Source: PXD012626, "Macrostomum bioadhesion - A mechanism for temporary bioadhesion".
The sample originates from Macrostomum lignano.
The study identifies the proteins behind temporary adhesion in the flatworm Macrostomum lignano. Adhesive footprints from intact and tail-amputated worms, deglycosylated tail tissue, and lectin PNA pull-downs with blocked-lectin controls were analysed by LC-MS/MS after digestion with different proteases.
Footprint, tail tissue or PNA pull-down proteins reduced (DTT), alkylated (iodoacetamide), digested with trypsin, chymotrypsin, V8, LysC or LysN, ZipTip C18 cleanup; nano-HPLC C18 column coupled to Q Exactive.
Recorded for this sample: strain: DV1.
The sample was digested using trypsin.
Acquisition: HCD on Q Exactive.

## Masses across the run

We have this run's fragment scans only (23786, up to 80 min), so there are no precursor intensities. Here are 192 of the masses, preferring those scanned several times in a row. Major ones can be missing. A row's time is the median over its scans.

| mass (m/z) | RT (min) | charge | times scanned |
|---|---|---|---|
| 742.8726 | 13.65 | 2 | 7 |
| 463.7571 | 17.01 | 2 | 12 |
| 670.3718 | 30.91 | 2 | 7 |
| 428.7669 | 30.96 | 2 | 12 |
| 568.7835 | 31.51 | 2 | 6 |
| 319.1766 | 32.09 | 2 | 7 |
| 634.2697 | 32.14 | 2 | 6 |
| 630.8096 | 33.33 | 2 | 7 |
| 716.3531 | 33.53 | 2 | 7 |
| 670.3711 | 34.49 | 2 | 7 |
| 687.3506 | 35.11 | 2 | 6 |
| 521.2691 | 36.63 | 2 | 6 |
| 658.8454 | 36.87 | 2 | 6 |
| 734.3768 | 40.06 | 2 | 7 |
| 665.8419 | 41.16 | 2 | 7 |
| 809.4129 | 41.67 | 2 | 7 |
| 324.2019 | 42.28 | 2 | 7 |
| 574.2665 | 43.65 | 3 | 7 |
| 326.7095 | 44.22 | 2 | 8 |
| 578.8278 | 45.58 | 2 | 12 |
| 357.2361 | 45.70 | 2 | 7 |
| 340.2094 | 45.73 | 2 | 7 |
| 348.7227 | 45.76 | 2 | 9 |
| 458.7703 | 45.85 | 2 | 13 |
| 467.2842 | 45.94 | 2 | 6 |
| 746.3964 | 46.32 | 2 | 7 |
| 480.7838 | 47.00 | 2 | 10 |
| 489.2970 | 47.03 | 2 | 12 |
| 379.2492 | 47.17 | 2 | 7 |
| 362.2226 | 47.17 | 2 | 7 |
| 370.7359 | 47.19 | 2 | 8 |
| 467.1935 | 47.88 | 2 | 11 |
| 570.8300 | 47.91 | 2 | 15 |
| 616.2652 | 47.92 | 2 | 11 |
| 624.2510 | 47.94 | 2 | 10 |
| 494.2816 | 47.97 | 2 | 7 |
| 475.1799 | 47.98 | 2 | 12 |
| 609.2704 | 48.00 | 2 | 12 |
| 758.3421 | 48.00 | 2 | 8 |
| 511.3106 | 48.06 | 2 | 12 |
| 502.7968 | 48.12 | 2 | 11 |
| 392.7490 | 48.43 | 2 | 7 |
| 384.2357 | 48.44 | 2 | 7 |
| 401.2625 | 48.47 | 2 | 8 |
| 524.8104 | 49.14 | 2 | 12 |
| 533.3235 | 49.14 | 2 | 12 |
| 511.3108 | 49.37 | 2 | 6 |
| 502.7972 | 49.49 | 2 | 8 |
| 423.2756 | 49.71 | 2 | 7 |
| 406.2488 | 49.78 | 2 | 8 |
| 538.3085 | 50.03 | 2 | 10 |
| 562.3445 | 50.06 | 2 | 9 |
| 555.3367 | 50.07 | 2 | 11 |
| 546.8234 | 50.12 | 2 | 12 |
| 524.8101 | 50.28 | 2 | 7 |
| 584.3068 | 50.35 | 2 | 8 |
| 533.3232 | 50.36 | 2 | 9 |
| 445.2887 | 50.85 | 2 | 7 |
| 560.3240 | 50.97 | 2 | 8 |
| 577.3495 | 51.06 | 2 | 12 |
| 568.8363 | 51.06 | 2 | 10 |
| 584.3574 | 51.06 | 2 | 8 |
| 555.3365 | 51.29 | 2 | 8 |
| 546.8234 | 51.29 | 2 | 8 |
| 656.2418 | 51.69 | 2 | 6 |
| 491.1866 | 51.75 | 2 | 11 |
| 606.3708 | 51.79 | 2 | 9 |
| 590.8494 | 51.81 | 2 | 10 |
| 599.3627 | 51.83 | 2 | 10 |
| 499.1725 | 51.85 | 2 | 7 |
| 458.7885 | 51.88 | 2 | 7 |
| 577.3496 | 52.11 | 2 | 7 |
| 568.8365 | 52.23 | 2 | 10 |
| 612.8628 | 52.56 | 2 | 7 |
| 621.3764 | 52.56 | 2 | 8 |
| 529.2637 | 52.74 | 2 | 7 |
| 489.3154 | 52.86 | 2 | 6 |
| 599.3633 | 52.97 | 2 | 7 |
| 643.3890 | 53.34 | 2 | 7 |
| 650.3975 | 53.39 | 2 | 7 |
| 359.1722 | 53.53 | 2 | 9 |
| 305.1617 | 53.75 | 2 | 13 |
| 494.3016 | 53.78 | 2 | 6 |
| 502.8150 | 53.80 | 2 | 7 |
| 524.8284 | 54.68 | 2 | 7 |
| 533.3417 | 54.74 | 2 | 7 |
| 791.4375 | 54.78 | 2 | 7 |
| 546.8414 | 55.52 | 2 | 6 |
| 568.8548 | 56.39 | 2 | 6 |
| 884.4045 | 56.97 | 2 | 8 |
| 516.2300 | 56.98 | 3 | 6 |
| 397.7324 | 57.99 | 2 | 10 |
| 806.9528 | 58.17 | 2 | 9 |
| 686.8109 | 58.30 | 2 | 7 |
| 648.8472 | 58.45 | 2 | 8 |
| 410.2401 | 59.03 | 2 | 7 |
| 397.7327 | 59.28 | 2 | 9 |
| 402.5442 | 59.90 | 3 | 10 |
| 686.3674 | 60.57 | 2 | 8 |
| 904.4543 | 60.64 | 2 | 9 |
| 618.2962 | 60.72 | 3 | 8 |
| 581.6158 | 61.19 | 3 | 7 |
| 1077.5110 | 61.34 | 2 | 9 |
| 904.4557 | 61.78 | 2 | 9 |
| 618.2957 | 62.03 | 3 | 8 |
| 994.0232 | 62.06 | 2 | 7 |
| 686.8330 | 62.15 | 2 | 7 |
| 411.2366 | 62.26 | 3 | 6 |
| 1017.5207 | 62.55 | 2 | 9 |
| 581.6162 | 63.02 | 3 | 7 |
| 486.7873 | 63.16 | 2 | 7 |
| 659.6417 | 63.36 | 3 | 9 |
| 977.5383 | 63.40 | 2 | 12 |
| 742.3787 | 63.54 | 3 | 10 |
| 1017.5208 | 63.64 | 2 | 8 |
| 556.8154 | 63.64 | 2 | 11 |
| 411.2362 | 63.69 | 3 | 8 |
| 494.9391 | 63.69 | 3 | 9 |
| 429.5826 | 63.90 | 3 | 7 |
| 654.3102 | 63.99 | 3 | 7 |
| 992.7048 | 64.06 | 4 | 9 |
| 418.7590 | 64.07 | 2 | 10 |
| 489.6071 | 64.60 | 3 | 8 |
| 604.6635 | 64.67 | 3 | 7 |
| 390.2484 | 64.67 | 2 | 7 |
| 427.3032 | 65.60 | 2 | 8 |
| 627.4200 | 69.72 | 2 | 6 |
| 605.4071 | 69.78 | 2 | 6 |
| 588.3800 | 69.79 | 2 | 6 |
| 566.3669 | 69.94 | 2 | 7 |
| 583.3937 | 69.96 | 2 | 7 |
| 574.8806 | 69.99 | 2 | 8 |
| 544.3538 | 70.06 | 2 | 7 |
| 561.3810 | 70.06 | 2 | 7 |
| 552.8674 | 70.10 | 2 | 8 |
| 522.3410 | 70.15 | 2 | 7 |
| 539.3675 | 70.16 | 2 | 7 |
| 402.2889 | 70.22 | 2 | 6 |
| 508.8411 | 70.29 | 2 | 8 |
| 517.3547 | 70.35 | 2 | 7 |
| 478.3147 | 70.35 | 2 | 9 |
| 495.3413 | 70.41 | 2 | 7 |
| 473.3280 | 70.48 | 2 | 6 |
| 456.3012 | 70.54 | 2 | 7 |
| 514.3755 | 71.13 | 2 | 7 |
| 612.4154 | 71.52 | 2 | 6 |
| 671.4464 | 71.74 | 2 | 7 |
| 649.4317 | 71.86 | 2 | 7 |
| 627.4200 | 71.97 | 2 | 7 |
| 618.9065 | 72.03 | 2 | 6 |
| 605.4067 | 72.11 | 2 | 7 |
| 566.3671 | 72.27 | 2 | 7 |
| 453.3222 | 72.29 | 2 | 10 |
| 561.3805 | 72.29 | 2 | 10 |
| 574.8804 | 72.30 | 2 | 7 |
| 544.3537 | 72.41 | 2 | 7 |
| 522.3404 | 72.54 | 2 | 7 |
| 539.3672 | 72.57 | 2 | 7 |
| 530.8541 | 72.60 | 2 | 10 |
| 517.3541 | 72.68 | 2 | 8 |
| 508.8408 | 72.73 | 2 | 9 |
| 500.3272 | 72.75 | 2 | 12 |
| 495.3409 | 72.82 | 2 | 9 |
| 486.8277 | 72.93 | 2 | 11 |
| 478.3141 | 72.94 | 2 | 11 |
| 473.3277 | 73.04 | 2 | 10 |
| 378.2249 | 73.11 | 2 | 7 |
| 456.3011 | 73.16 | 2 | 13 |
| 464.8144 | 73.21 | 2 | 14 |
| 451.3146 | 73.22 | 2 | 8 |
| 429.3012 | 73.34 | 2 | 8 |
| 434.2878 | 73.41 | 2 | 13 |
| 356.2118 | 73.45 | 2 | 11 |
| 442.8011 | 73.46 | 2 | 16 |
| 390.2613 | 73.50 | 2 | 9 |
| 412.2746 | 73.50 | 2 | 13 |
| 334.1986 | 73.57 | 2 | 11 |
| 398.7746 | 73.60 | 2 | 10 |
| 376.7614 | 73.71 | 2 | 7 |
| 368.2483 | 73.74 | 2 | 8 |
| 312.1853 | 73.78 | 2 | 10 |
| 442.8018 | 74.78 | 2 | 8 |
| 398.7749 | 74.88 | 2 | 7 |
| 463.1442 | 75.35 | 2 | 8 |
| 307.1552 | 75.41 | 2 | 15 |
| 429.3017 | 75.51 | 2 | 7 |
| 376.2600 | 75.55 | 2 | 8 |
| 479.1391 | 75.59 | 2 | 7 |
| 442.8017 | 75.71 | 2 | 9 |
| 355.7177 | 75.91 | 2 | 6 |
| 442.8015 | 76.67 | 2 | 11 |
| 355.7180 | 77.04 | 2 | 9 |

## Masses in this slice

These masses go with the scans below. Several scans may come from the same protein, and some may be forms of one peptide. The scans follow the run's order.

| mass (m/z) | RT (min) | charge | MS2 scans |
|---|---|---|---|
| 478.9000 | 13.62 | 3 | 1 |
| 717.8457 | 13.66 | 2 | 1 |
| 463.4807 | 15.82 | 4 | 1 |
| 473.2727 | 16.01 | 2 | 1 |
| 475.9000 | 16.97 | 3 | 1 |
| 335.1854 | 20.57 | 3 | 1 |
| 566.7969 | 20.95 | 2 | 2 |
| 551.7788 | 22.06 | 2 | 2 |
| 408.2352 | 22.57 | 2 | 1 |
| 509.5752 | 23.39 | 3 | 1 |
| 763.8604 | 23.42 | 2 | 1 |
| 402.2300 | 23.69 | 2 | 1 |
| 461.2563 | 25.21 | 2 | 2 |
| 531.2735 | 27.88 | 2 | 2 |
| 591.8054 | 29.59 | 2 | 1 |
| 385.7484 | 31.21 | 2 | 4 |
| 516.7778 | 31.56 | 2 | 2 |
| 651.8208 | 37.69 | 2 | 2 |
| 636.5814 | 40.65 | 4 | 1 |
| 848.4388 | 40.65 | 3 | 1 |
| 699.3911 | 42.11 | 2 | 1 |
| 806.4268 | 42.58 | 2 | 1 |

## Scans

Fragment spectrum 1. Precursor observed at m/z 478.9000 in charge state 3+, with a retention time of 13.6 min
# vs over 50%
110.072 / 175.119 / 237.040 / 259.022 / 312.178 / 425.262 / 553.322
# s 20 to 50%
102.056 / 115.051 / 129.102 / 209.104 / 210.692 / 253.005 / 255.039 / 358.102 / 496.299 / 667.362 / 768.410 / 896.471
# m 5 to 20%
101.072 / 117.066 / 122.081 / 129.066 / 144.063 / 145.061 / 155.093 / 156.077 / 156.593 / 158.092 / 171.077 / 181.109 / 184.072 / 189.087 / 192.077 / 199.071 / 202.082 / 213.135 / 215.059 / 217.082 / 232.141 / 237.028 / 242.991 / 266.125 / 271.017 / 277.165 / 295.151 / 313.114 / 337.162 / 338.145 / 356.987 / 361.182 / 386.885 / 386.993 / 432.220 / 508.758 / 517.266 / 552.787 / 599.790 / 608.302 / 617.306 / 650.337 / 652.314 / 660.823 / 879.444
Marked peaks:
175.119: y1
312.178: y2
156.593: y2++
425.262: y3
213.135: y3++
496.299: y4
553.322: y5
277.165: y5++
667.362: y6
768.410: y7
896.471: y8
517.266: y9++
552.787: y10++
617.306: y11++
660.823: y12++
115.051: b2
202.082: b3
158.092: y1-NH3
295.151: y2-NH3
650.337: y6-NH3
879.444: y8-NH3
508.758: y9-NH3++
608.302: y11-H2O++
652.314: y12-NH3++
184.072: b3-H2O
313.114: b4-H2O
117.066: GS-CO internal
129.066: GA internal
145.061: GS internal
181.109: AH-CO internal
189.087: SE-CO internal
199.071: SE-H2O internal
209.104: AH internal
217.082: SE internal
266.125: HQ internal
337.162: AHQ internal
338.145: EAH internal
101.072: imm Q
102.056: imm E
110.072: imm H
Proposed sequence: GGSEAHQTNGALHR
Probability correct: 99%
From: a variant or close relative of Delta-1-pyrroline-5-carboxylate synthase (BOX15_Mlig006424g2, A0A267FIF3)

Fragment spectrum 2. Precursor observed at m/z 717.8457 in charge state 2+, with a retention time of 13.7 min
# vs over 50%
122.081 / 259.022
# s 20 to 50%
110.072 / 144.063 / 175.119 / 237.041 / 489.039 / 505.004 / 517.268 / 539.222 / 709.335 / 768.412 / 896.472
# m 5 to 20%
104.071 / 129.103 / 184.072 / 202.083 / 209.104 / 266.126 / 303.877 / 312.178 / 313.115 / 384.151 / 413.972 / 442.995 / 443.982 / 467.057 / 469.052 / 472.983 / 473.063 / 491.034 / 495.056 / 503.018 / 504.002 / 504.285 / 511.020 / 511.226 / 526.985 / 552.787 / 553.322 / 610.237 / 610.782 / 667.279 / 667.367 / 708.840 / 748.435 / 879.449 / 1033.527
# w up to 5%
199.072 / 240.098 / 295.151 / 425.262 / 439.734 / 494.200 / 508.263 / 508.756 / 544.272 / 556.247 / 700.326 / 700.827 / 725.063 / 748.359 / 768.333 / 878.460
Same neutral mass as scan 1, in a different charge state and at about the same time. The peaks in common include that scan's y2, y3, y5, y6, y7, y8, y9++ and y10++.
Marked peaks:
175.119: y1
312.178: y2
425.262: y3
553.322: y5
667.367: y6
768.412: y7
896.472: y8
1033.527: y9
517.268: y9++
552.787: y10++
202.083: b3
539.222: b6
667.279: b7
768.333: b8
295.151: y2-NH3
878.460: y8-H2O
879.449: y8-NH3
439.734: y8-H2O++
508.263: y9-H2O++
508.756: y9-NH3++
544.272: y10-NH3++
184.072: b3-H2O
313.115: b4-H2O
384.151: b5-H2O
511.226: a6
708.840: precursor-H2O++
709.335: precursor-NH3++
110.072: imm H
Proposed sequence: GGSEAHQTNGALHR
Probability correct: 99%
From: a variant or close relative of Delta-1-pyrroline-5-carboxylate synthase (BOX15_Mlig006424g2, A0A267FIF3)

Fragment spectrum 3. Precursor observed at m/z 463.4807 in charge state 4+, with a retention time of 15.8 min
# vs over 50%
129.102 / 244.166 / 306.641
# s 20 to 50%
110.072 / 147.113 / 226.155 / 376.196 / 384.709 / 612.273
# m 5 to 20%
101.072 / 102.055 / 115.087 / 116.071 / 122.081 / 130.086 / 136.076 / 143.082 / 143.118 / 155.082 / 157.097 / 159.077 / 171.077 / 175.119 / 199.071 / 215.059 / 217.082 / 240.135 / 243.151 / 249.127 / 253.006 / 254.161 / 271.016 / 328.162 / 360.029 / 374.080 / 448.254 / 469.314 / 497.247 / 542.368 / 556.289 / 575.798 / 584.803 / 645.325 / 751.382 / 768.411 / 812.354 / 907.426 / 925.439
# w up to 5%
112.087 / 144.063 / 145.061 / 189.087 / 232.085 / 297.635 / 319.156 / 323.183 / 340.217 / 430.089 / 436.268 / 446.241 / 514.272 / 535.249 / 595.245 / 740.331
Marked peaks:
147.113: y1
244.166: y2
542.368: y5
340.217: y6++
448.254: y8++
556.289: y10++
584.803: y11++
254.161: b2
497.247: b4
249.127: b4++
612.273: b5
306.641: b5++
740.331: b7
129.102: y1-H2O
130.086: y1-NH3
226.155: y2-H2O
575.798: y11-H2O++
595.245: b5-NH3
297.635: b5-H2O++
145.061: GS internal
189.087: SE-CO internal
199.071: SE-H2O internal
217.082: SE internal
323.183: HGK internal
436.268: HGKI internal
101.072: imm Q
102.055: imm E
110.072: imm H
112.087: imm R-NH3
Proposed sequence: PRQDDAGSESEHGKIPK
Probability correct: 99%
From: Outer dynein arm-docking complex subunit 4 (BOX15_Mlig006729g1, A0A267FH50)

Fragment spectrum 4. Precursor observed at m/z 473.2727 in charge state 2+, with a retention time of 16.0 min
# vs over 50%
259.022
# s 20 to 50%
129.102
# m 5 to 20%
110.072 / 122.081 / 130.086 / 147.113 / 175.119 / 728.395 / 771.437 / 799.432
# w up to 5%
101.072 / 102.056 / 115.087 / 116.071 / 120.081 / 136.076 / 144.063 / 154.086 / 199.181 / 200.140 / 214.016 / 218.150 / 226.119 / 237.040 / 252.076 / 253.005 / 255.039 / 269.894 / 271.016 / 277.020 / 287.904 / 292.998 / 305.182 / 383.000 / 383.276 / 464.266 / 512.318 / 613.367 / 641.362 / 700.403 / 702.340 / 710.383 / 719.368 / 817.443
Marked peaks:
147.113: y1
218.150: y2
305.182: y3
719.368: y6
383.276: b3
512.318: b4
641.362: b5
728.395: b6
799.432: b7
129.102: y1-H2O
130.086: y1-NH3
200.140: y2-H2O
702.340: y6-NH3
710.383: b6-H2O
199.181: a2
613.367: a5
700.403: a6
771.437: a7
464.266: precursor-H2O++
102.056: imm E
Proposed sequence: LLREESAK
Probability correct: 99%
From: Outer dynein arm-docking complex subunit 4 (BOX15_Mlig006729g1, A0A267FH50)

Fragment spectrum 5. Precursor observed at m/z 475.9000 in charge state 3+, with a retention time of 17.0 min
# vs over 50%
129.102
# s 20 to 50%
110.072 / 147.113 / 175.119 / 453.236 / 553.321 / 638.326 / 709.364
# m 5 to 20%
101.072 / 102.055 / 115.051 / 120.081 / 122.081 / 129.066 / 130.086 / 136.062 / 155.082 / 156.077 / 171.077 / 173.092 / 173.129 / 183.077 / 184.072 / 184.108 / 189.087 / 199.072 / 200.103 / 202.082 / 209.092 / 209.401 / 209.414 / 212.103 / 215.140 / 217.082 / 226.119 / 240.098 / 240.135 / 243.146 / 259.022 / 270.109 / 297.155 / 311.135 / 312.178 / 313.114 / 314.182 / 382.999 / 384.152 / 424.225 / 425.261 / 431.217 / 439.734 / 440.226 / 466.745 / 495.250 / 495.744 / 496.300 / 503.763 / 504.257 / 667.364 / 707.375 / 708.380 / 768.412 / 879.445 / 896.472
Marked peaks:
175.119: y1
312.178: y2
425.261: y3
496.300: y4
553.321: y5
667.364: y6
768.412: y7
896.472: y8
115.051: b2
202.082: b3
879.445: y8-NH3
439.734: y8-H2O++
440.226: y8-NH3++
503.763: y9-H2O++
504.257: y9-NH3++
184.072: b3-H2O
313.114: b4-H2O
384.152: b5-H2O
101.072: imm Q
102.055: imm E
110.072: imm H
Proposed sequence: GGSEAQQTNGALHR
Probability correct: 99%
From: Delta-1-pyrroline-5-carboxylate synthase (BOX15_Mlig006424g2, A0A267FIF3)

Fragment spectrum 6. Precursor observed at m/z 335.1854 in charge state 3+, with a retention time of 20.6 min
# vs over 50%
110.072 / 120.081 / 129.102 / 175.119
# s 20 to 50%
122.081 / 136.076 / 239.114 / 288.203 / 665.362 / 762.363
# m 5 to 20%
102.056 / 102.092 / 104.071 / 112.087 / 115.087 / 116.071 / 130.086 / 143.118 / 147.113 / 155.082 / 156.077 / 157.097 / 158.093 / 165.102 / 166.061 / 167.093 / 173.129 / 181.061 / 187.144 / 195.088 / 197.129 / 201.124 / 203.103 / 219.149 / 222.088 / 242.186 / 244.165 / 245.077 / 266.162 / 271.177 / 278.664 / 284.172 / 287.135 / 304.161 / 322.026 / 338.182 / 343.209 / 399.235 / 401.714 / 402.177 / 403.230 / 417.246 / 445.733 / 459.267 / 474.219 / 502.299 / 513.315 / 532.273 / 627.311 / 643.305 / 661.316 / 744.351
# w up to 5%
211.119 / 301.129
Marked peaks:
175.119: y1
288.203: y2
417.246: y3
532.273: y4
661.316: y5
762.363: y6
445.733: y7++
242.186: b2
158.093: y1-NH3
271.177: y2-NH3
399.235: y3-H2O
643.305: y5-H2O
744.351: y6-H2O
474.219: KTED internal
102.056: imm E
112.087: imm R-NH3
Proposed sequence: LKTEDELR
Probability correct: 99%
From: Eukaryotic translation initiation factor 2A (A0A1I8J308)

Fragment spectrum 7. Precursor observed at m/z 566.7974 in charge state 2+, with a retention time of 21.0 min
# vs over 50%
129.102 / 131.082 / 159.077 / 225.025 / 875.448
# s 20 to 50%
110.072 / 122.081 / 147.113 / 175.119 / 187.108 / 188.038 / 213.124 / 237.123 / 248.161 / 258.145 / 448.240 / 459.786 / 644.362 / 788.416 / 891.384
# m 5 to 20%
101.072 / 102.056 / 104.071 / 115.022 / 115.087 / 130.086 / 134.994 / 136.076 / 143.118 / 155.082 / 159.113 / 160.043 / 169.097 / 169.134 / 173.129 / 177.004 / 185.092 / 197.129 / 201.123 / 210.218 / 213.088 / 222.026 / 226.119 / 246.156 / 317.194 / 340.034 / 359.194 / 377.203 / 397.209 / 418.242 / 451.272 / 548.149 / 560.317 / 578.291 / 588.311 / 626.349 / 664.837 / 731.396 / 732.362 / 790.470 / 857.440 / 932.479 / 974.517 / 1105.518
Marked peaks:
147.113: y1
248.161: y2
377.203: y3
448.240: y4
644.362: y6
731.396: y7
788.416: y8
875.448: y9
974.517: y10
159.077: b2
258.145: b3
129.102: y1-H2O
130.086: y1-NH3
359.194: y3-H2O
626.349: y6-H2O
857.440: y9-H2O
131.082: a2
397.209: PVAE internal
102.056: imm E
Proposed sequence: SAVSGSPVAETK
Probability correct: 99%
From: Delta-1-pyrroline-5-carboxylate synthase (BOX15_Mlig006424g2, A0A267FIF3)

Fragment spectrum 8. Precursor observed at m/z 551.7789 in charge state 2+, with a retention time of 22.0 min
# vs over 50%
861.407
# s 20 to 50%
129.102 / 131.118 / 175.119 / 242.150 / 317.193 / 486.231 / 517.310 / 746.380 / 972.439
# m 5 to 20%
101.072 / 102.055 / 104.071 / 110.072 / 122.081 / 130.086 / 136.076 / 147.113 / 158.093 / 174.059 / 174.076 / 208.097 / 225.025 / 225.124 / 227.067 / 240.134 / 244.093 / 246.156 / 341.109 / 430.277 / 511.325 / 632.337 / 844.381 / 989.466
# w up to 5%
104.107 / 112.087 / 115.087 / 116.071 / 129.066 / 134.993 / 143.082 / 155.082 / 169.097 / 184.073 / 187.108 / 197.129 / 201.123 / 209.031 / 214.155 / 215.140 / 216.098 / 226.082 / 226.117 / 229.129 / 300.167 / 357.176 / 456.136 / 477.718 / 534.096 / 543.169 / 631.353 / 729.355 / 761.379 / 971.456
Marked peaks:
175.119: y1
246.156: y2
317.193: y3
430.277: y4
517.310: y5
632.337: y6
746.380: y7
861.407: y8
989.466: y9
242.150: b2
357.176: b3
158.093: y1-NH3
229.129: y2-NH3
300.167: y3-NH3
729.355: y7-NH3
844.381: y8-NH3
971.456: y9-H2O
972.439: y9-NH3
486.231: y9-H2O++
225.124: b2-NH3
214.155: a2
115.087: AA-CO internal
143.082: AA internal
201.123: SL internal
216.098: QD-CO internal
244.093: QD internal
101.072: imm Q
112.087: imm R-NH3
Proposed sequence: IQDNDSLAAR
Probability correct: 99%
From: Delta-1-pyrroline-5-carboxylate synthase (BOX15_Mlig006424g2, A0A267FIF3)

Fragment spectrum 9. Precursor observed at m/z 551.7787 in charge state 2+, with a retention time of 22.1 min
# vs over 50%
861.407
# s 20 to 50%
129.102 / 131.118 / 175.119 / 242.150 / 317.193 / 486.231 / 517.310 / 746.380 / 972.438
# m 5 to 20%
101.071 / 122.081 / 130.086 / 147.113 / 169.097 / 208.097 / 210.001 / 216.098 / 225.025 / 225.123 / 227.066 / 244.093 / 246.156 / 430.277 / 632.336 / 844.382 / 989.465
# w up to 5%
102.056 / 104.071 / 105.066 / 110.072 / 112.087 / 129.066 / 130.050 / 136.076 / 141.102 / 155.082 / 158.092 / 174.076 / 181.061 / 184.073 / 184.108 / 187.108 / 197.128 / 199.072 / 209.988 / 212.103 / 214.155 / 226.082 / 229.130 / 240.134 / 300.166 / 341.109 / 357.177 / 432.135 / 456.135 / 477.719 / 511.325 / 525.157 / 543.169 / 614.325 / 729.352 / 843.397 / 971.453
Same precursor as scan 8 and at about the same time. The peaks in common include that scan's y2, y3, y4, y5, y6, y7, y8 and y9.
Marked peaks:
175.119: y1
246.156: y2
317.193: y3
430.277: y4
517.310: y5
632.336: y6
746.380: y7
861.407: y8
989.465: y9
242.150: b2
357.177: b3
158.092: y1-NH3
229.130: y2-NH3
300.166: y3-NH3
614.325: y6-H2O
729.352: y7-NH3
843.397: y8-H2O
844.382: y8-NH3
971.453: y9-H2O
972.438: y9-NH3
486.231: y9-H2O++
225.123: b2-NH3
214.155: a2
216.098: QD-CO internal
244.093: QD internal
432.135: DNDS internal
101.071: imm Q
112.087: imm R-NH3
Proposed sequence: IQDNDSLAAR
Probability correct: 99%
From: Delta-1-pyrroline-5-carboxylate synthase (BOX15_Mlig006424g2, A0A267FIF3)

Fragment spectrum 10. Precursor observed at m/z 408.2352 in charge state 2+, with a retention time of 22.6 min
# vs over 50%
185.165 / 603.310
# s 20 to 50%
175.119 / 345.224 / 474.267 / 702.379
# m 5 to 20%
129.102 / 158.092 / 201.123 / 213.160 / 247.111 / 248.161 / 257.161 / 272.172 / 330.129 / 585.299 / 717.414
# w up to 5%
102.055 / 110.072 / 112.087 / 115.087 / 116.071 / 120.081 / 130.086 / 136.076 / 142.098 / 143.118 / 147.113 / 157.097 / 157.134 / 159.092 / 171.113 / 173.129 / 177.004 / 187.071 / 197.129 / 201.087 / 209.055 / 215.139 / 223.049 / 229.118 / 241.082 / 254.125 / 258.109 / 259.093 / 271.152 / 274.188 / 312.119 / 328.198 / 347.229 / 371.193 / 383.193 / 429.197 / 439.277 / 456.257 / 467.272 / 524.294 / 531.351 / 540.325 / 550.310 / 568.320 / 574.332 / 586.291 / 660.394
Marked peaks:
175.119: y1
274.188: y2
345.224: y3
474.267: y4
603.310: y5
702.379: y6
213.160: b2
158.092: y1-NH3
257.161: y2-NH3
328.198: y3-NH3
456.257: y4-H2O
585.299: y5-H2O
185.165: a2
143.118: AV-CO internal
171.113: AV internal
201.087: EA internal
201.123: VE-CO internal
229.118: VE internal
241.082: EE-H2O internal
259.093: EE internal
312.119: EEA-H2O internal
330.129: EEA internal
429.197: VEEA internal
102.055: imm E
112.087: imm R-NH3
Proposed sequence: LVEEAVR
Probability correct: 99%
From: Delta-1-pyrroline-5-carboxylate synthase (BOX15_Mlig006424g2, A0A267FIF3)
Probable second peptide in the scan: VGEAIVTK (2+), giving y1 147.113, b2 157.097, y2 248.161, y3 347.229, y5 531.351, y6 660.394, y7 717.414

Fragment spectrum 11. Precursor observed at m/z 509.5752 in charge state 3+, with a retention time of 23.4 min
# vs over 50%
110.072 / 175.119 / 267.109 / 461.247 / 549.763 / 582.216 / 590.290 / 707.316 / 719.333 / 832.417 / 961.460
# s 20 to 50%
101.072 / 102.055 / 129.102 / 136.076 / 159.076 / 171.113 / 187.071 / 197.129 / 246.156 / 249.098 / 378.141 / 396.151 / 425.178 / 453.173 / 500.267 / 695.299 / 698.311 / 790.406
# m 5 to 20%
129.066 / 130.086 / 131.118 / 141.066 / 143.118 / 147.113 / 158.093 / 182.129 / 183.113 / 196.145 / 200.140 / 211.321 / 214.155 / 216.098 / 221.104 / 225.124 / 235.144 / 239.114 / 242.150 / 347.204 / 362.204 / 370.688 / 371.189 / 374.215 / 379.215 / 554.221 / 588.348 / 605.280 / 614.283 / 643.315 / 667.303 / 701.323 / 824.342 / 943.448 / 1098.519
Marked peaks:
175.119: y1
246.156: y2
374.215: y3
461.247: y4
590.290: y5
719.333: y6
832.417: y7
961.460: y8
1098.519: y9
549.763: y9++
614.283: y10++
707.316: y12++
171.113: b2
695.299: b6
158.093: y1-NH3
701.323: y6-H2O
943.448: y8-H2O
605.280: y10-H2O++
698.311: y12-H2O++
143.118: a2
667.303: a6
159.076: GE-CO internal
187.071: GE internal
216.098: SQ internal
239.114: EH-CO internal
249.098: EH-H2O internal
267.109: EH internal
378.141: EEH-H2O internal
396.151: EEH internal
453.173: GEEH internal
101.072: imm Q
102.055: imm E
110.072: imm H
Proposed sequence: IGEEHELEESQAR
Probability correct: 99%
From: Outer dynein arm-docking complex subunit 4 (BOX15_Mlig006729g1, A0A267FH50)

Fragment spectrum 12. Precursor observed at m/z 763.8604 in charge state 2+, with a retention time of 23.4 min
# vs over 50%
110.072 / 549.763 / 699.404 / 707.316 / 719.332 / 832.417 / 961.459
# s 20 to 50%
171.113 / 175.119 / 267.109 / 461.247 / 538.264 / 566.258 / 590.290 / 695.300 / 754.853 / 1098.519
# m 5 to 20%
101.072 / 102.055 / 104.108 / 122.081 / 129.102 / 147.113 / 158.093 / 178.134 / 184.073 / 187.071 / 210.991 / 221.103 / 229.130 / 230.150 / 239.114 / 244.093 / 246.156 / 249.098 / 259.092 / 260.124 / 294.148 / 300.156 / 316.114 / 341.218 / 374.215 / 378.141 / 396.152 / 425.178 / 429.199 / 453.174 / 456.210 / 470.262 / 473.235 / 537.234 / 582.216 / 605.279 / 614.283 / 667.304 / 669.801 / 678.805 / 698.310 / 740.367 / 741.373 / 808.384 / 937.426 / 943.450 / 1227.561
Same neutral mass as scan 11, at another charge and at about the same time. The peaks in common include that scan's y5, y6, y7, y8, y9, y9++, y10++ and y12++.
Marked peaks:
175.119: y1
246.156: y2
374.215: y3
461.247: y4
590.290: y5
719.332: y6
832.417: y7
961.459: y8
1098.519: y9
549.763: y9++
1227.561: y10
614.283: y10++
678.805: y11++
707.316: y12++
171.113: b2
300.156: b3
429.199: b4
566.258: b5
695.300: b6
808.384: b7
937.426: b8
158.093: y1-NH3
229.130: y2-NH3
943.450: y8-H2O
605.279: y10-H2O++
669.801: y11-H2O++
698.310: y12-H2O++
538.264: a5
667.304: a6
754.853: precursor-H2O++
187.071: GE internal
239.114: EH-CO internal
249.098: EH-H2O internal
259.092: EE internal
267.109: EH internal
316.114: GEE internal
378.141: EEH-H2O internal
396.152: EEH internal
453.174: GEEH internal
101.072: imm Q
102.055: imm E
110.072: imm H
Proposed sequence: IGEEHELEESQAR
Probability correct: 99%
From: Outer dynein arm-docking complex subunit 4 (BOX15_Mlig006729g1, A0A267FH50)

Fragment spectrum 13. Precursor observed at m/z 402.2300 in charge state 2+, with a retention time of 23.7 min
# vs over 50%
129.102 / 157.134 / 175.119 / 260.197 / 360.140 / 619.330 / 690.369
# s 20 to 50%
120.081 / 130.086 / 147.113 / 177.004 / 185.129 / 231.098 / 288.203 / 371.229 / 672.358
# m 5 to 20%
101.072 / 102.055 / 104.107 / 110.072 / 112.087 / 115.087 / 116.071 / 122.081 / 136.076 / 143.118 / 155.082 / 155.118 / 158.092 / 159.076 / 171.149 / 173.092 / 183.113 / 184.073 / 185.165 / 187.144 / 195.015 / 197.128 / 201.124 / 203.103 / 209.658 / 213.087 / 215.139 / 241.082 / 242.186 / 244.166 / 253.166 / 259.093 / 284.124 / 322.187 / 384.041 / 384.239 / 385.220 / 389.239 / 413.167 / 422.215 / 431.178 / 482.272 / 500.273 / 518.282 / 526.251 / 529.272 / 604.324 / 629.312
Marked peaks:
147.113: y1
260.197: y2
389.239: y3
518.282: y4
619.330: y5
690.369: y6
185.129: b2
129.102: y1-H2O
130.086: y1-NH3
242.186: y2-H2O
371.229: y3-H2O
500.273: y4-H2O
672.358: y6-H2O
526.251: b5-H2O
157.134: a2
155.082: AT-H2O internal
173.092: AT internal
203.103: TE-CO internal
213.087: TE-H2O internal
231.098: TE internal
241.082: EE-H2O internal
259.093: EE internal
360.140: TEE internal
431.178: ATEE internal
102.055: imm E
Proposed sequence: LATEELK
Probability correct: 98%
From: UBA domain-containing protein (BOX15_Mlig001990g5, A0A267FU29)

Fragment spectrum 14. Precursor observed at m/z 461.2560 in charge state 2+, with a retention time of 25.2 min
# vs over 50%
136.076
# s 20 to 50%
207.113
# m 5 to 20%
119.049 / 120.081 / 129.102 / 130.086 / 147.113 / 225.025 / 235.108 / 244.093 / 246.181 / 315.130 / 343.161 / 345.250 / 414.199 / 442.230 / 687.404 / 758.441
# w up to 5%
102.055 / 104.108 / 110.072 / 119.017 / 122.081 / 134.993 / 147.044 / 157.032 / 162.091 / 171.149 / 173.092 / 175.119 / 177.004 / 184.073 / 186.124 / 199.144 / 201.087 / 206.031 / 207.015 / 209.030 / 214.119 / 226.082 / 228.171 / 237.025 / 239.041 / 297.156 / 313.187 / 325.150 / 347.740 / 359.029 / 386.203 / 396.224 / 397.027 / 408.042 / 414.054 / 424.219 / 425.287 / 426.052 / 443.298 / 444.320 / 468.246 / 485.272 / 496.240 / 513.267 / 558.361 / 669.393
Marked peaks:
147.113: y1
246.181: y2
345.250: y3
444.320: y4
558.361: y5
687.404: y6
758.441: y7
235.108: b2
129.102: y1-H2O
130.086: y1-NH3
228.171: y2-H2O
669.393: y6-H2O
207.113: a2
171.149: VV-CO internal
173.092: AE-CO internal
186.124: NV-CO internal
199.144: VV internal
201.087: AE internal
214.119: NV internal
226.082: EN-H2O internal
244.093: EN internal
313.187: NVV internal
315.130: AEN internal
325.150: ENV-H2O internal
343.161: ENV internal
414.199: AENV internal
442.230: ENVV internal
102.055: imm E
136.076: imm Y
Proposed sequence: YAENVVVK
Probability correct: 99%
From: Delta-1-pyrroline-5-carboxylate synthase (BOX15_Mlig006424g2, A0A267FIF3)

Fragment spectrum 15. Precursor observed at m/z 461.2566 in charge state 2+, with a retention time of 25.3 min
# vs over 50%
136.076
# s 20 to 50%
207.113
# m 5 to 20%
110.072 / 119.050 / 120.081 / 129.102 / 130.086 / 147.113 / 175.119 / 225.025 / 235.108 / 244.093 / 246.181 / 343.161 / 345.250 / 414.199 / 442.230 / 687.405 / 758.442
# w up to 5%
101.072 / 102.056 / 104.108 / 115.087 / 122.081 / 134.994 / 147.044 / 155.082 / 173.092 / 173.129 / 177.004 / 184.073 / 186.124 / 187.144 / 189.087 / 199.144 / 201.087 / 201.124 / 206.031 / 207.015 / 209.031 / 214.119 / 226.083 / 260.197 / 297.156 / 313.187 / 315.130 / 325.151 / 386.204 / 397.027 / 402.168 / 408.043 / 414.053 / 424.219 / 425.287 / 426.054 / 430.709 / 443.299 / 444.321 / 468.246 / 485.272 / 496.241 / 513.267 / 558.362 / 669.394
Same precursor as scan 14 and at about the same time. The peaks in common include that scan's b2, y1, y2, y3, y4, y5, y6 and y7.
Marked peaks:
147.113: y1
246.181: y2
345.250: y3
444.321: y4
558.362: y5
687.405: y6
758.442: y7
235.108: b2
129.102: y1-H2O
130.086: y1-NH3
669.394: y6-H2O
207.113: a2
173.092: AE-CO internal
186.124: NV-CO internal
199.144: VV internal
201.087: AE internal
214.119: NV internal
226.083: EN-H2O internal
244.093: EN internal
313.187: NVV internal
315.130: AEN internal
325.151: ENV-H2O internal
343.161: ENV internal
414.199: AENV internal
442.230: ENVV internal
102.056: imm E
136.076: imm Y
Proposed sequence: YAENVVVK
Probability correct: 99%
From: Delta-1-pyrroline-5-carboxylate synthase (BOX15_Mlig006424g2, A0A267FIF3)

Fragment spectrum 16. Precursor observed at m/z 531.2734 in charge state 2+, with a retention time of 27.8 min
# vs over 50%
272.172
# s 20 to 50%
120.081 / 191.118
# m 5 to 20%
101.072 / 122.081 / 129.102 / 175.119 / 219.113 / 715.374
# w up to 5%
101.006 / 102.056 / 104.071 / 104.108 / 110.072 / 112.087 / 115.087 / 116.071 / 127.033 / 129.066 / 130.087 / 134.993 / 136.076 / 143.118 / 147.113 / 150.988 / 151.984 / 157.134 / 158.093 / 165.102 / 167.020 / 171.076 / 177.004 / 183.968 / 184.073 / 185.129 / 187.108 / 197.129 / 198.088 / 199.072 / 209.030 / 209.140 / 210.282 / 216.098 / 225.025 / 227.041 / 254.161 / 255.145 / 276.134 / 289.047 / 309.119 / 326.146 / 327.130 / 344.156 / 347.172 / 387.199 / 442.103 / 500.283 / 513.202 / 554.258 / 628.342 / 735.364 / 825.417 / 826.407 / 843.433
Marked peaks:
175.119: y1
272.172: y2
387.199: y3
500.283: y4
628.342: y5
715.374: y6
843.433: y7
219.113: b2
347.172: b3
158.093: y1-NH3
254.161: y2-H2O
255.145: y2-NH3
825.417: y7-H2O
826.407: y7-NH3
191.118: a2
198.088: QS-H2O internal
216.098: QS internal
276.134: FQ internal
326.146: QSQ-H2O internal
344.156: QSQ internal
101.072: imm Q
112.087: imm R-NH3
120.081: imm F
Proposed sequence: AFQSQIDPR
Probability correct: 99%
From: Delta-1-pyrroline-5-carboxylate synthase (BOX15_Mlig006424g2, A0A267FIF3)

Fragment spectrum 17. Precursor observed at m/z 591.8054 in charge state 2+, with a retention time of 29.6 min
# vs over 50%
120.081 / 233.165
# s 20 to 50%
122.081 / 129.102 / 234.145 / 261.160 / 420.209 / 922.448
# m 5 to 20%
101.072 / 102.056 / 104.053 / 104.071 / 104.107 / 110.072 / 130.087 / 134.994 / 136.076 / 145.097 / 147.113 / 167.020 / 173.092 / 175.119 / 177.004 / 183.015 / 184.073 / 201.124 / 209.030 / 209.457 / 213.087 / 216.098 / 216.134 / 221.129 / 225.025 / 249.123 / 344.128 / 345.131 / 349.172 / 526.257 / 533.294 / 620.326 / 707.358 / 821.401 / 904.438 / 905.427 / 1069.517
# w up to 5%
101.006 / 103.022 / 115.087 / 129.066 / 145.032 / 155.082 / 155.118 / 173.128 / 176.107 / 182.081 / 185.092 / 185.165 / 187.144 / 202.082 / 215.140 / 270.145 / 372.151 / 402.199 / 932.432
Marked peaks:
147.113: y1
234.145: y2
349.172: y3
420.209: y4
533.294: y5
620.326: y6
707.358: y7
821.401: y8
922.448: y9
1069.517: y10
261.160: b2
129.102: y1-H2O
130.087: y1-NH3
216.134: y2-H2O
402.199: y4-H2O
904.438: y9-H2O
905.427: y9-NH3
526.257: y10-H2O++
932.432: b9-NH3
233.165: a2
173.128: SL-CO internal
184.073: NS-H2O internal
201.124: SL internal
202.082: NS internal
216.098: TN internal
221.129: FT-CO internal
249.123: FT internal
120.081: imm F
Proposed sequence: IFTNSSLADSK
Probability correct: 99%
From: UBA domain-containing protein (BOX15_Mlig001990g5, A0A267FU29)

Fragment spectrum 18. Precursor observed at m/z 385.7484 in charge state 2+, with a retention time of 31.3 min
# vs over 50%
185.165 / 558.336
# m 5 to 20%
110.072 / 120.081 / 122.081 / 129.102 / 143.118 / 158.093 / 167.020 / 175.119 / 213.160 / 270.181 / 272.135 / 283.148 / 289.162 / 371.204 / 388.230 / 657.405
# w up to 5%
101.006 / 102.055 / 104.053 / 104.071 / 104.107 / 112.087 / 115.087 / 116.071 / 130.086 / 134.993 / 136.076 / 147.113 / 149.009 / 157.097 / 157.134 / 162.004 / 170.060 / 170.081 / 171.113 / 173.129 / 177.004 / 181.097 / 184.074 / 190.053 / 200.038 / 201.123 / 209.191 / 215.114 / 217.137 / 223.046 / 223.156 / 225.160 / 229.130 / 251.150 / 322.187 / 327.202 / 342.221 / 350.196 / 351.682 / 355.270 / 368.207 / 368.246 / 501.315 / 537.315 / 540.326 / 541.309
Marked peaks:
175.119: y1
289.162: y3
388.230: y4
501.315: y5
558.336: y6
657.405: y7
213.160: b2
270.181: b3
158.093: y1-NH3
215.114: y2-NH3
272.135: y3-NH3
371.204: y4-NH3
541.309: y6-NH3
185.165: a2
129.102: VG-CO internal
143.118: GL-CO internal
157.097: VG internal
171.113: GL internal
327.202: GLVG internal
112.087: imm R-NH3
Proposed sequence: LVGLVGGR
Probability correct: 99%
From: Delta-1-pyrroline-5-carboxylate synthase (BOX15_Mlig006424g2, A0A267FIF3)

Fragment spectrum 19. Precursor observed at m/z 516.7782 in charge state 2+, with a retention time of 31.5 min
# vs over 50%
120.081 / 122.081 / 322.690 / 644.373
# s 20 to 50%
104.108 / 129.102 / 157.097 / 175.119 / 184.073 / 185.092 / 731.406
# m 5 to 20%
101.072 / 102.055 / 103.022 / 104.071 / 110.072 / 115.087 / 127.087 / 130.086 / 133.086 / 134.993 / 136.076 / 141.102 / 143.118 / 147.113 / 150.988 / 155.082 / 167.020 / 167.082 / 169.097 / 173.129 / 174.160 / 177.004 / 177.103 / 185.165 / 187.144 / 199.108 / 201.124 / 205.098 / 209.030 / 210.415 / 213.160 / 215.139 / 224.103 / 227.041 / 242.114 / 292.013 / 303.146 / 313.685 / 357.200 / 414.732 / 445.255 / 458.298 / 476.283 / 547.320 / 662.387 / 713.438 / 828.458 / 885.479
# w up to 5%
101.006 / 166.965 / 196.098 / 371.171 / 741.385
Marked peaks:
175.119: y1
476.283: y4
547.320: y5
644.373: y6
322.690: y6++
731.406: y7
828.458: y8
414.732: y8++
885.479: y9
205.098: b2
313.685: y6-H2O++
357.200: y7-H2O++
371.171: b4-H2O
177.103: a2
224.103: GPS-H2O internal
242.114: GPS internal
120.081: imm F
Proposed sequence: FGPSPATSLR
Probability correct: 99%
From: Delta-1-pyrroline-5-carboxylate synthase (BOX15_Mlig006424g2, A0A267FIF3)

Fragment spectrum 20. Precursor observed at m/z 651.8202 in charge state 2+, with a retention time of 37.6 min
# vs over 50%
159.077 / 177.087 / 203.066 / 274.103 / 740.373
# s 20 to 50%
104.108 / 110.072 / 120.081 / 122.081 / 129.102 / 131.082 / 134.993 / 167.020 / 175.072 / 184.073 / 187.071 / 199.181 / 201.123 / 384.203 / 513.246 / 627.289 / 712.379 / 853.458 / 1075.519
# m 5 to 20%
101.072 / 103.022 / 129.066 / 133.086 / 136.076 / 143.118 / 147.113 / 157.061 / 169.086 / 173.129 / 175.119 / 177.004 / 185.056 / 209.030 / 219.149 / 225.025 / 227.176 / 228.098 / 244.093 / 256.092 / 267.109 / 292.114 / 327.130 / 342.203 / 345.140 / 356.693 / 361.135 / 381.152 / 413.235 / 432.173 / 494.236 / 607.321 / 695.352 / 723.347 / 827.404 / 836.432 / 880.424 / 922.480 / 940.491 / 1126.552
Marked peaks:
177.087: y2
292.114: y3
384.203: b3
513.246: b4
627.289: b5
740.373: b6
853.458: b7
940.491: b8
1126.552: b10
159.077: y2-H2O
274.103: y3-H2O
345.140: y4-H2O
432.173: y5-H2O
723.347: b6-NH3
836.432: b7-NH3
922.480: b8-H2O
219.149: a2
712.379: a6
173.129: LS-CO internal
175.072: DS-CO internal
185.056: DS-H2O internal
187.071: AD internal
199.181: LL-CO internal
201.123: LS internal
203.066: DS internal
227.176: LL internal
244.093: EN internal
267.109: HE internal
361.135: SADS internal
381.152: HEN internal
494.236: HENL internal
110.072: imm H
120.081: imm F
Proposed sequence: FVHENLLSADSA
Probability correct: 99%
From: Delta-1-pyrroline-5-carboxylate synthase (BOX15_Mlig006424g2, A0A267FIF3)

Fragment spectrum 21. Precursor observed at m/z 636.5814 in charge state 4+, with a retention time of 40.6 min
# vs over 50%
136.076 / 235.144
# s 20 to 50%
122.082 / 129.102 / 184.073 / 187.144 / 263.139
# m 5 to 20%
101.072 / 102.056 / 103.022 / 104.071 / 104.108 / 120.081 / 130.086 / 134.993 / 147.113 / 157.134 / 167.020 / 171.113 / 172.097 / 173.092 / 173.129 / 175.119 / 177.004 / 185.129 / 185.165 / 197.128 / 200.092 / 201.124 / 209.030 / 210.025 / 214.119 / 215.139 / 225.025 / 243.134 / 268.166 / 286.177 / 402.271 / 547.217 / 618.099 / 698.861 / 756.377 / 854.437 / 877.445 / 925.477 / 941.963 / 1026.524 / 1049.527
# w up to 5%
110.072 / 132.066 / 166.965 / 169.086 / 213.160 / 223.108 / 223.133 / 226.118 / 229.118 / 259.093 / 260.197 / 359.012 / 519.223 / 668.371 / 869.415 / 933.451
Marked peaks:
147.113: y1
260.197: y2
402.271: y4
668.371: y6
854.437: y8
925.477: y9
1026.524: y10
698.861: y13++
756.377: y14++
877.445: y16++
941.963: y17++
263.139: b2
129.102: y1-H2O
130.086: y1-NH3
933.451: y17-NH3++
235.144: a2
157.134: IA-CO internal
173.092: AT internal
185.129: IA internal
185.165: VI-CO internal
187.144: TL-CO internal
197.128: TL-H2O internal
201.124: ID-CO internal
213.160: VI internal
215.139: TL internal
229.118: ID internal
243.134: LE internal
259.093: EE internal
268.166: IAT-H2O internal
286.177: IAT internal
101.072: imm Q
102.056: imm E
110.072: imm H
136.076: imm Y
Proposed sequence: YVIATLEEIDNKQTAGEHEAAIK
Probability correct: 99%
From: Outer dynein arm-docking complex subunit 4 (BOX15_Mlig006729g1, A0A267FH50)

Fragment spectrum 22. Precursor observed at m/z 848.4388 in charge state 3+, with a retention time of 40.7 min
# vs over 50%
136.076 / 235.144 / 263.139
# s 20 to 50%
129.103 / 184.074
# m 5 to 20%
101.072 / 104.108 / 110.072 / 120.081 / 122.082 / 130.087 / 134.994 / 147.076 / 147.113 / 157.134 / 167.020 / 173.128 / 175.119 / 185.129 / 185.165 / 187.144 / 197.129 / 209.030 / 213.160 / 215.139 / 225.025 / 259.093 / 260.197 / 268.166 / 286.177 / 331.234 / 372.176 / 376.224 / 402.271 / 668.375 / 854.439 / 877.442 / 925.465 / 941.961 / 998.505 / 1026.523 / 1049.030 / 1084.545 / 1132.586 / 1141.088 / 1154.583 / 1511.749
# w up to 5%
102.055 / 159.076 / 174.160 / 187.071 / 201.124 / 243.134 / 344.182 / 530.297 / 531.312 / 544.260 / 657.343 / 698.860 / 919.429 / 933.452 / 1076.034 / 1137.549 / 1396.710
The same neutral mass as scan 21, at another charge and at about the same time. The peaks in common include scan 21's y2, y4, y6, y8, y10, y13++, y16++ and y17++.
Marked peaks:
147.113: y1
260.197: y2
331.234: y3
402.271: y4
531.312: y5
668.375: y6
854.439: y8
1026.523: y10
1154.583: y11
1396.710: y13
698.860: y13++
1511.749: y14
877.442: y16++
941.961: y17++
998.505: y18++
1049.030: y19++
1084.545: y20++
1141.088: y21++
263.139: b2
376.224: b3
129.103: y1-H2O
130.087: y1-NH3
1137.549: y11-NH3
933.452: y17-NH3++
1076.034: y20-NH3++
1132.586: y21-NH3++
530.297: b5-H2O
235.144: a2
157.134: IA-CO internal
159.076: GE-CO internal
185.129: IA internal
185.165: VI-CO internal
187.071: GE internal
187.144: TL-CO internal
197.129: TL-H2O internal
213.160: VI internal
215.139: TL internal
243.134: LE internal
259.093: EE internal
268.166: IAT-H2O internal
286.177: IAT internal
344.182: TLE internal
372.176: LEE internal
101.072: imm Q
102.055: imm E
110.072: imm H
136.076: imm Y
Proposed sequence: YVIATLEEIDNKQTAGEHEAAIK
Probability correct: 99%
From: Outer dynein arm-docking complex subunit 4 (BOX15_Mlig006729g1, A0A267FH50)

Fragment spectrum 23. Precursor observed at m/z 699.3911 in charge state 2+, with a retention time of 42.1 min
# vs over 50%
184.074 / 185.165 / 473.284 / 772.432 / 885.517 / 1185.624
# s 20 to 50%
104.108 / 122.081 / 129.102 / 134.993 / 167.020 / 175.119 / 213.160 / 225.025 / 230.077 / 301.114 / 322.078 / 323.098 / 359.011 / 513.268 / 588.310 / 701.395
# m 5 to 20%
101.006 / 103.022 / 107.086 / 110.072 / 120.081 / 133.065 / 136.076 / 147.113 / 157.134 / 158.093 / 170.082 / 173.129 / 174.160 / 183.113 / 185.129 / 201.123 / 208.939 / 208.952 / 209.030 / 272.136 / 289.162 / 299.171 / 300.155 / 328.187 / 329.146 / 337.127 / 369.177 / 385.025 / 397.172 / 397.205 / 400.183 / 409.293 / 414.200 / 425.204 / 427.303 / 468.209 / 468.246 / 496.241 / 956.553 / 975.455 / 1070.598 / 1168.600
Marked peaks:
175.119: y1
289.162: y2
473.284: y4
588.310: y5
701.395: y6
772.432: y7
885.517: y8
956.553: y9
1070.598: y10
1185.624: y11
213.160: b2
328.187: b3
513.268: b5
158.093: y1-NH3
272.136: y2-NH3
1168.600: y11-NH3
425.204: b4-NH3
496.241: b5-NH3
185.165: a2
157.134: AL-CO internal
185.129: AL internal
230.077: DN internal
299.171: NAL internal
300.155: AID internal
301.114: DNA internal
329.146: VDN internal
400.183: VDNA internal
414.200: DNAL internal
Proposed sequence: IVDNALAIDAINR
Probability correct: 99%
From: Outer dynein arm-docking complex subunit 4 (BOX15_Mlig006729g1, A0A267FH50)

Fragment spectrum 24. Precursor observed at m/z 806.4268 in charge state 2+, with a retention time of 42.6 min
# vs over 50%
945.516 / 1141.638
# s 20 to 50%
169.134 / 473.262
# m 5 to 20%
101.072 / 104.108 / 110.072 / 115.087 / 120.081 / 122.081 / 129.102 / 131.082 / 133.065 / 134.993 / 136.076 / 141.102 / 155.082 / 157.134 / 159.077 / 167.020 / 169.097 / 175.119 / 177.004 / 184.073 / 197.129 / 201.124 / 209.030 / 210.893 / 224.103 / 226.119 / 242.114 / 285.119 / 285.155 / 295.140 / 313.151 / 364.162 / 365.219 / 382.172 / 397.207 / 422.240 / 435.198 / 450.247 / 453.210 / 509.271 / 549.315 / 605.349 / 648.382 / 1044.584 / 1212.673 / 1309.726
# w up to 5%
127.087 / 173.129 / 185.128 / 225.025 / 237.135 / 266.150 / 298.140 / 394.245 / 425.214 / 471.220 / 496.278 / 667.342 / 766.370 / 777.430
Marked peaks:
175.119: y1
450.247: y3
549.315: y4
648.382: y5
777.430: y6
945.516: y8
473.262: y8++
1044.584: y9
1141.638: y10
1212.673: y11
1309.726: y12
159.077: b2
471.220: b6
667.342: b8
285.119: b4-H2O
382.172: b5-H2O
453.210: b6-H2O
131.082: a2
127.087: GP-CO internal
141.102: PA-CO internal
155.082: GP internal
169.097: PA internal
169.134: PV-CO internal
197.129: PV internal
224.103: SGP-H2O internal
226.119: GPA internal
242.114: SGP internal
266.150: PAP internal
298.140: PAE internal
313.151: ASGP internal
365.219: PAPV internal
397.207: VPAE internal
496.278: PAEVV internal
101.072: imm Q
120.081: imm F
Proposed sequence: SASGPAPVPAEVVFQR
Probability correct: 99%
From: Fibrinogen C-terminal domain-containing protein (BOX15_Mlig005727g3, A0A267FYP2)

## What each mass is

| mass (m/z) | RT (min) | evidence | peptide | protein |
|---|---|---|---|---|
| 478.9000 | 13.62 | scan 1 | GGSEAHQTNGALHR | a variant or close relative of Delta-1-pyrroline-5-carboxylate synthase (A0A267FIF3) |
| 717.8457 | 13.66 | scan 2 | GGSEAHQTNGALHR | a variant or close relative of Delta-1-pyrroline-5-carboxylate synthase (A0A267FIF3) |
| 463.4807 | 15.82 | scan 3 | PRQDDAGSESEHGKIPK | Outer dynein arm-docking complex subunit 4 (A0A267FH50) |
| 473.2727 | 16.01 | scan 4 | LLREESAK | Outer dynein arm-docking complex subunit 4 (A0A267FH50) |
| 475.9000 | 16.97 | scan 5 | GGSEAQQTNGALHR | Delta-1-pyrroline-5-carboxylate synthase (A0A267FIF3) |
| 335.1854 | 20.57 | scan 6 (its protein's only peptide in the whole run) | LKTEDELR | Eukaryotic translation initiation factor 2A (A0A1I8J308) (rests on one peptide) |
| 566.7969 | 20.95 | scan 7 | SAVSGSPVAETK | Delta-1-pyrroline-5-carboxylate synthase (A0A267FIF3) |
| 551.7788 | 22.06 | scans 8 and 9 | IQDNDSLAAR | Delta-1-pyrroline-5-carboxylate synthase (A0A267FIF3) |
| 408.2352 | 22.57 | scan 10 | LVEEAVR | Delta-1-pyrroline-5-carboxylate synthase (A0A267FIF3) |
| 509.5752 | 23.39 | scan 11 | IGEEHELEESQAR | Outer dynein arm-docking complex subunit 4 (A0A267FH50) |
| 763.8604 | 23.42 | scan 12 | IGEEHELEESQAR | Outer dynein arm-docking complex subunit 4 (A0A267FH50) |
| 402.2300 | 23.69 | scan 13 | LATEELK | UBA domain-containing protein (A0A267FU29) |
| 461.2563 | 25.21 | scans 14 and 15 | YAENVVVK | Delta-1-pyrroline-5-carboxylate synthase (A0A267FIF3) |
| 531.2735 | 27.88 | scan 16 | AFQSQIDPR | Delta-1-pyrroline-5-carboxylate synthase (A0A267FIF3) |
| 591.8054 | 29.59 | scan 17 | IFTNSSLADSK | UBA domain-containing protein (A0A267FU29) |
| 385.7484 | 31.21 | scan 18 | LVGLVGGR | Delta-1-pyrroline-5-carboxylate synthase (A0A267FIF3) |
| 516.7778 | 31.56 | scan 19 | FGPSPATSLR | Delta-1-pyrroline-5-carboxylate synthase (A0A267FIF3) |
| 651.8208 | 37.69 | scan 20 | FVHENLLSADSA | Delta-1-pyrroline-5-carboxylate synthase (A0A267FIF3) |
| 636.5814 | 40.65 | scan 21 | YVIATLEEIDNKQTAGEHEAAIK | Outer dynein arm-docking complex subunit 4 (A0A267FH50) |
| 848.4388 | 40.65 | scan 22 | YVIATLEEIDNKQTAGEHEAAIK | Outer dynein arm-docking complex subunit 4 (A0A267FH50) |
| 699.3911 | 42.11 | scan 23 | IVDNALAIDAINR | Outer dynein arm-docking complex subunit 4 (A0A267FH50) |
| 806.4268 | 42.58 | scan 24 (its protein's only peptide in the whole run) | SASGPAPVPAEVVFQR | Fibrinogen C-terminal domain-containing protein (A0A267FYP2) (rests on one peptide) |

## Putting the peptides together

- Scans 1, 2, 5, 7, 8, 9, 10, 14, 15, 16, 18, 19 and 20: 10 peptides of Delta-1-pyrroline-5-carboxylate synthase (BOX15_Mlig006424g2, A0A267FIF3) or of its close relatives.
- Scans 3, 4, 11, 12, 21, 22 and 23: 5 peptides of Outer dynein arm-docking complex subunit 4 (BOX15_Mlig006729g1, A0A267FH50). These scans cover residues 2-18, 214-221, 277-299, 353-365 and 475-487 of its 557 residues.
- Scans 13 and 17: 2 peptides of UBA domain-containing protein (BOX15_Mlig001990g5, A0A267FU29). These scans cover residues 293-303 and 353-359 of its 958 residues.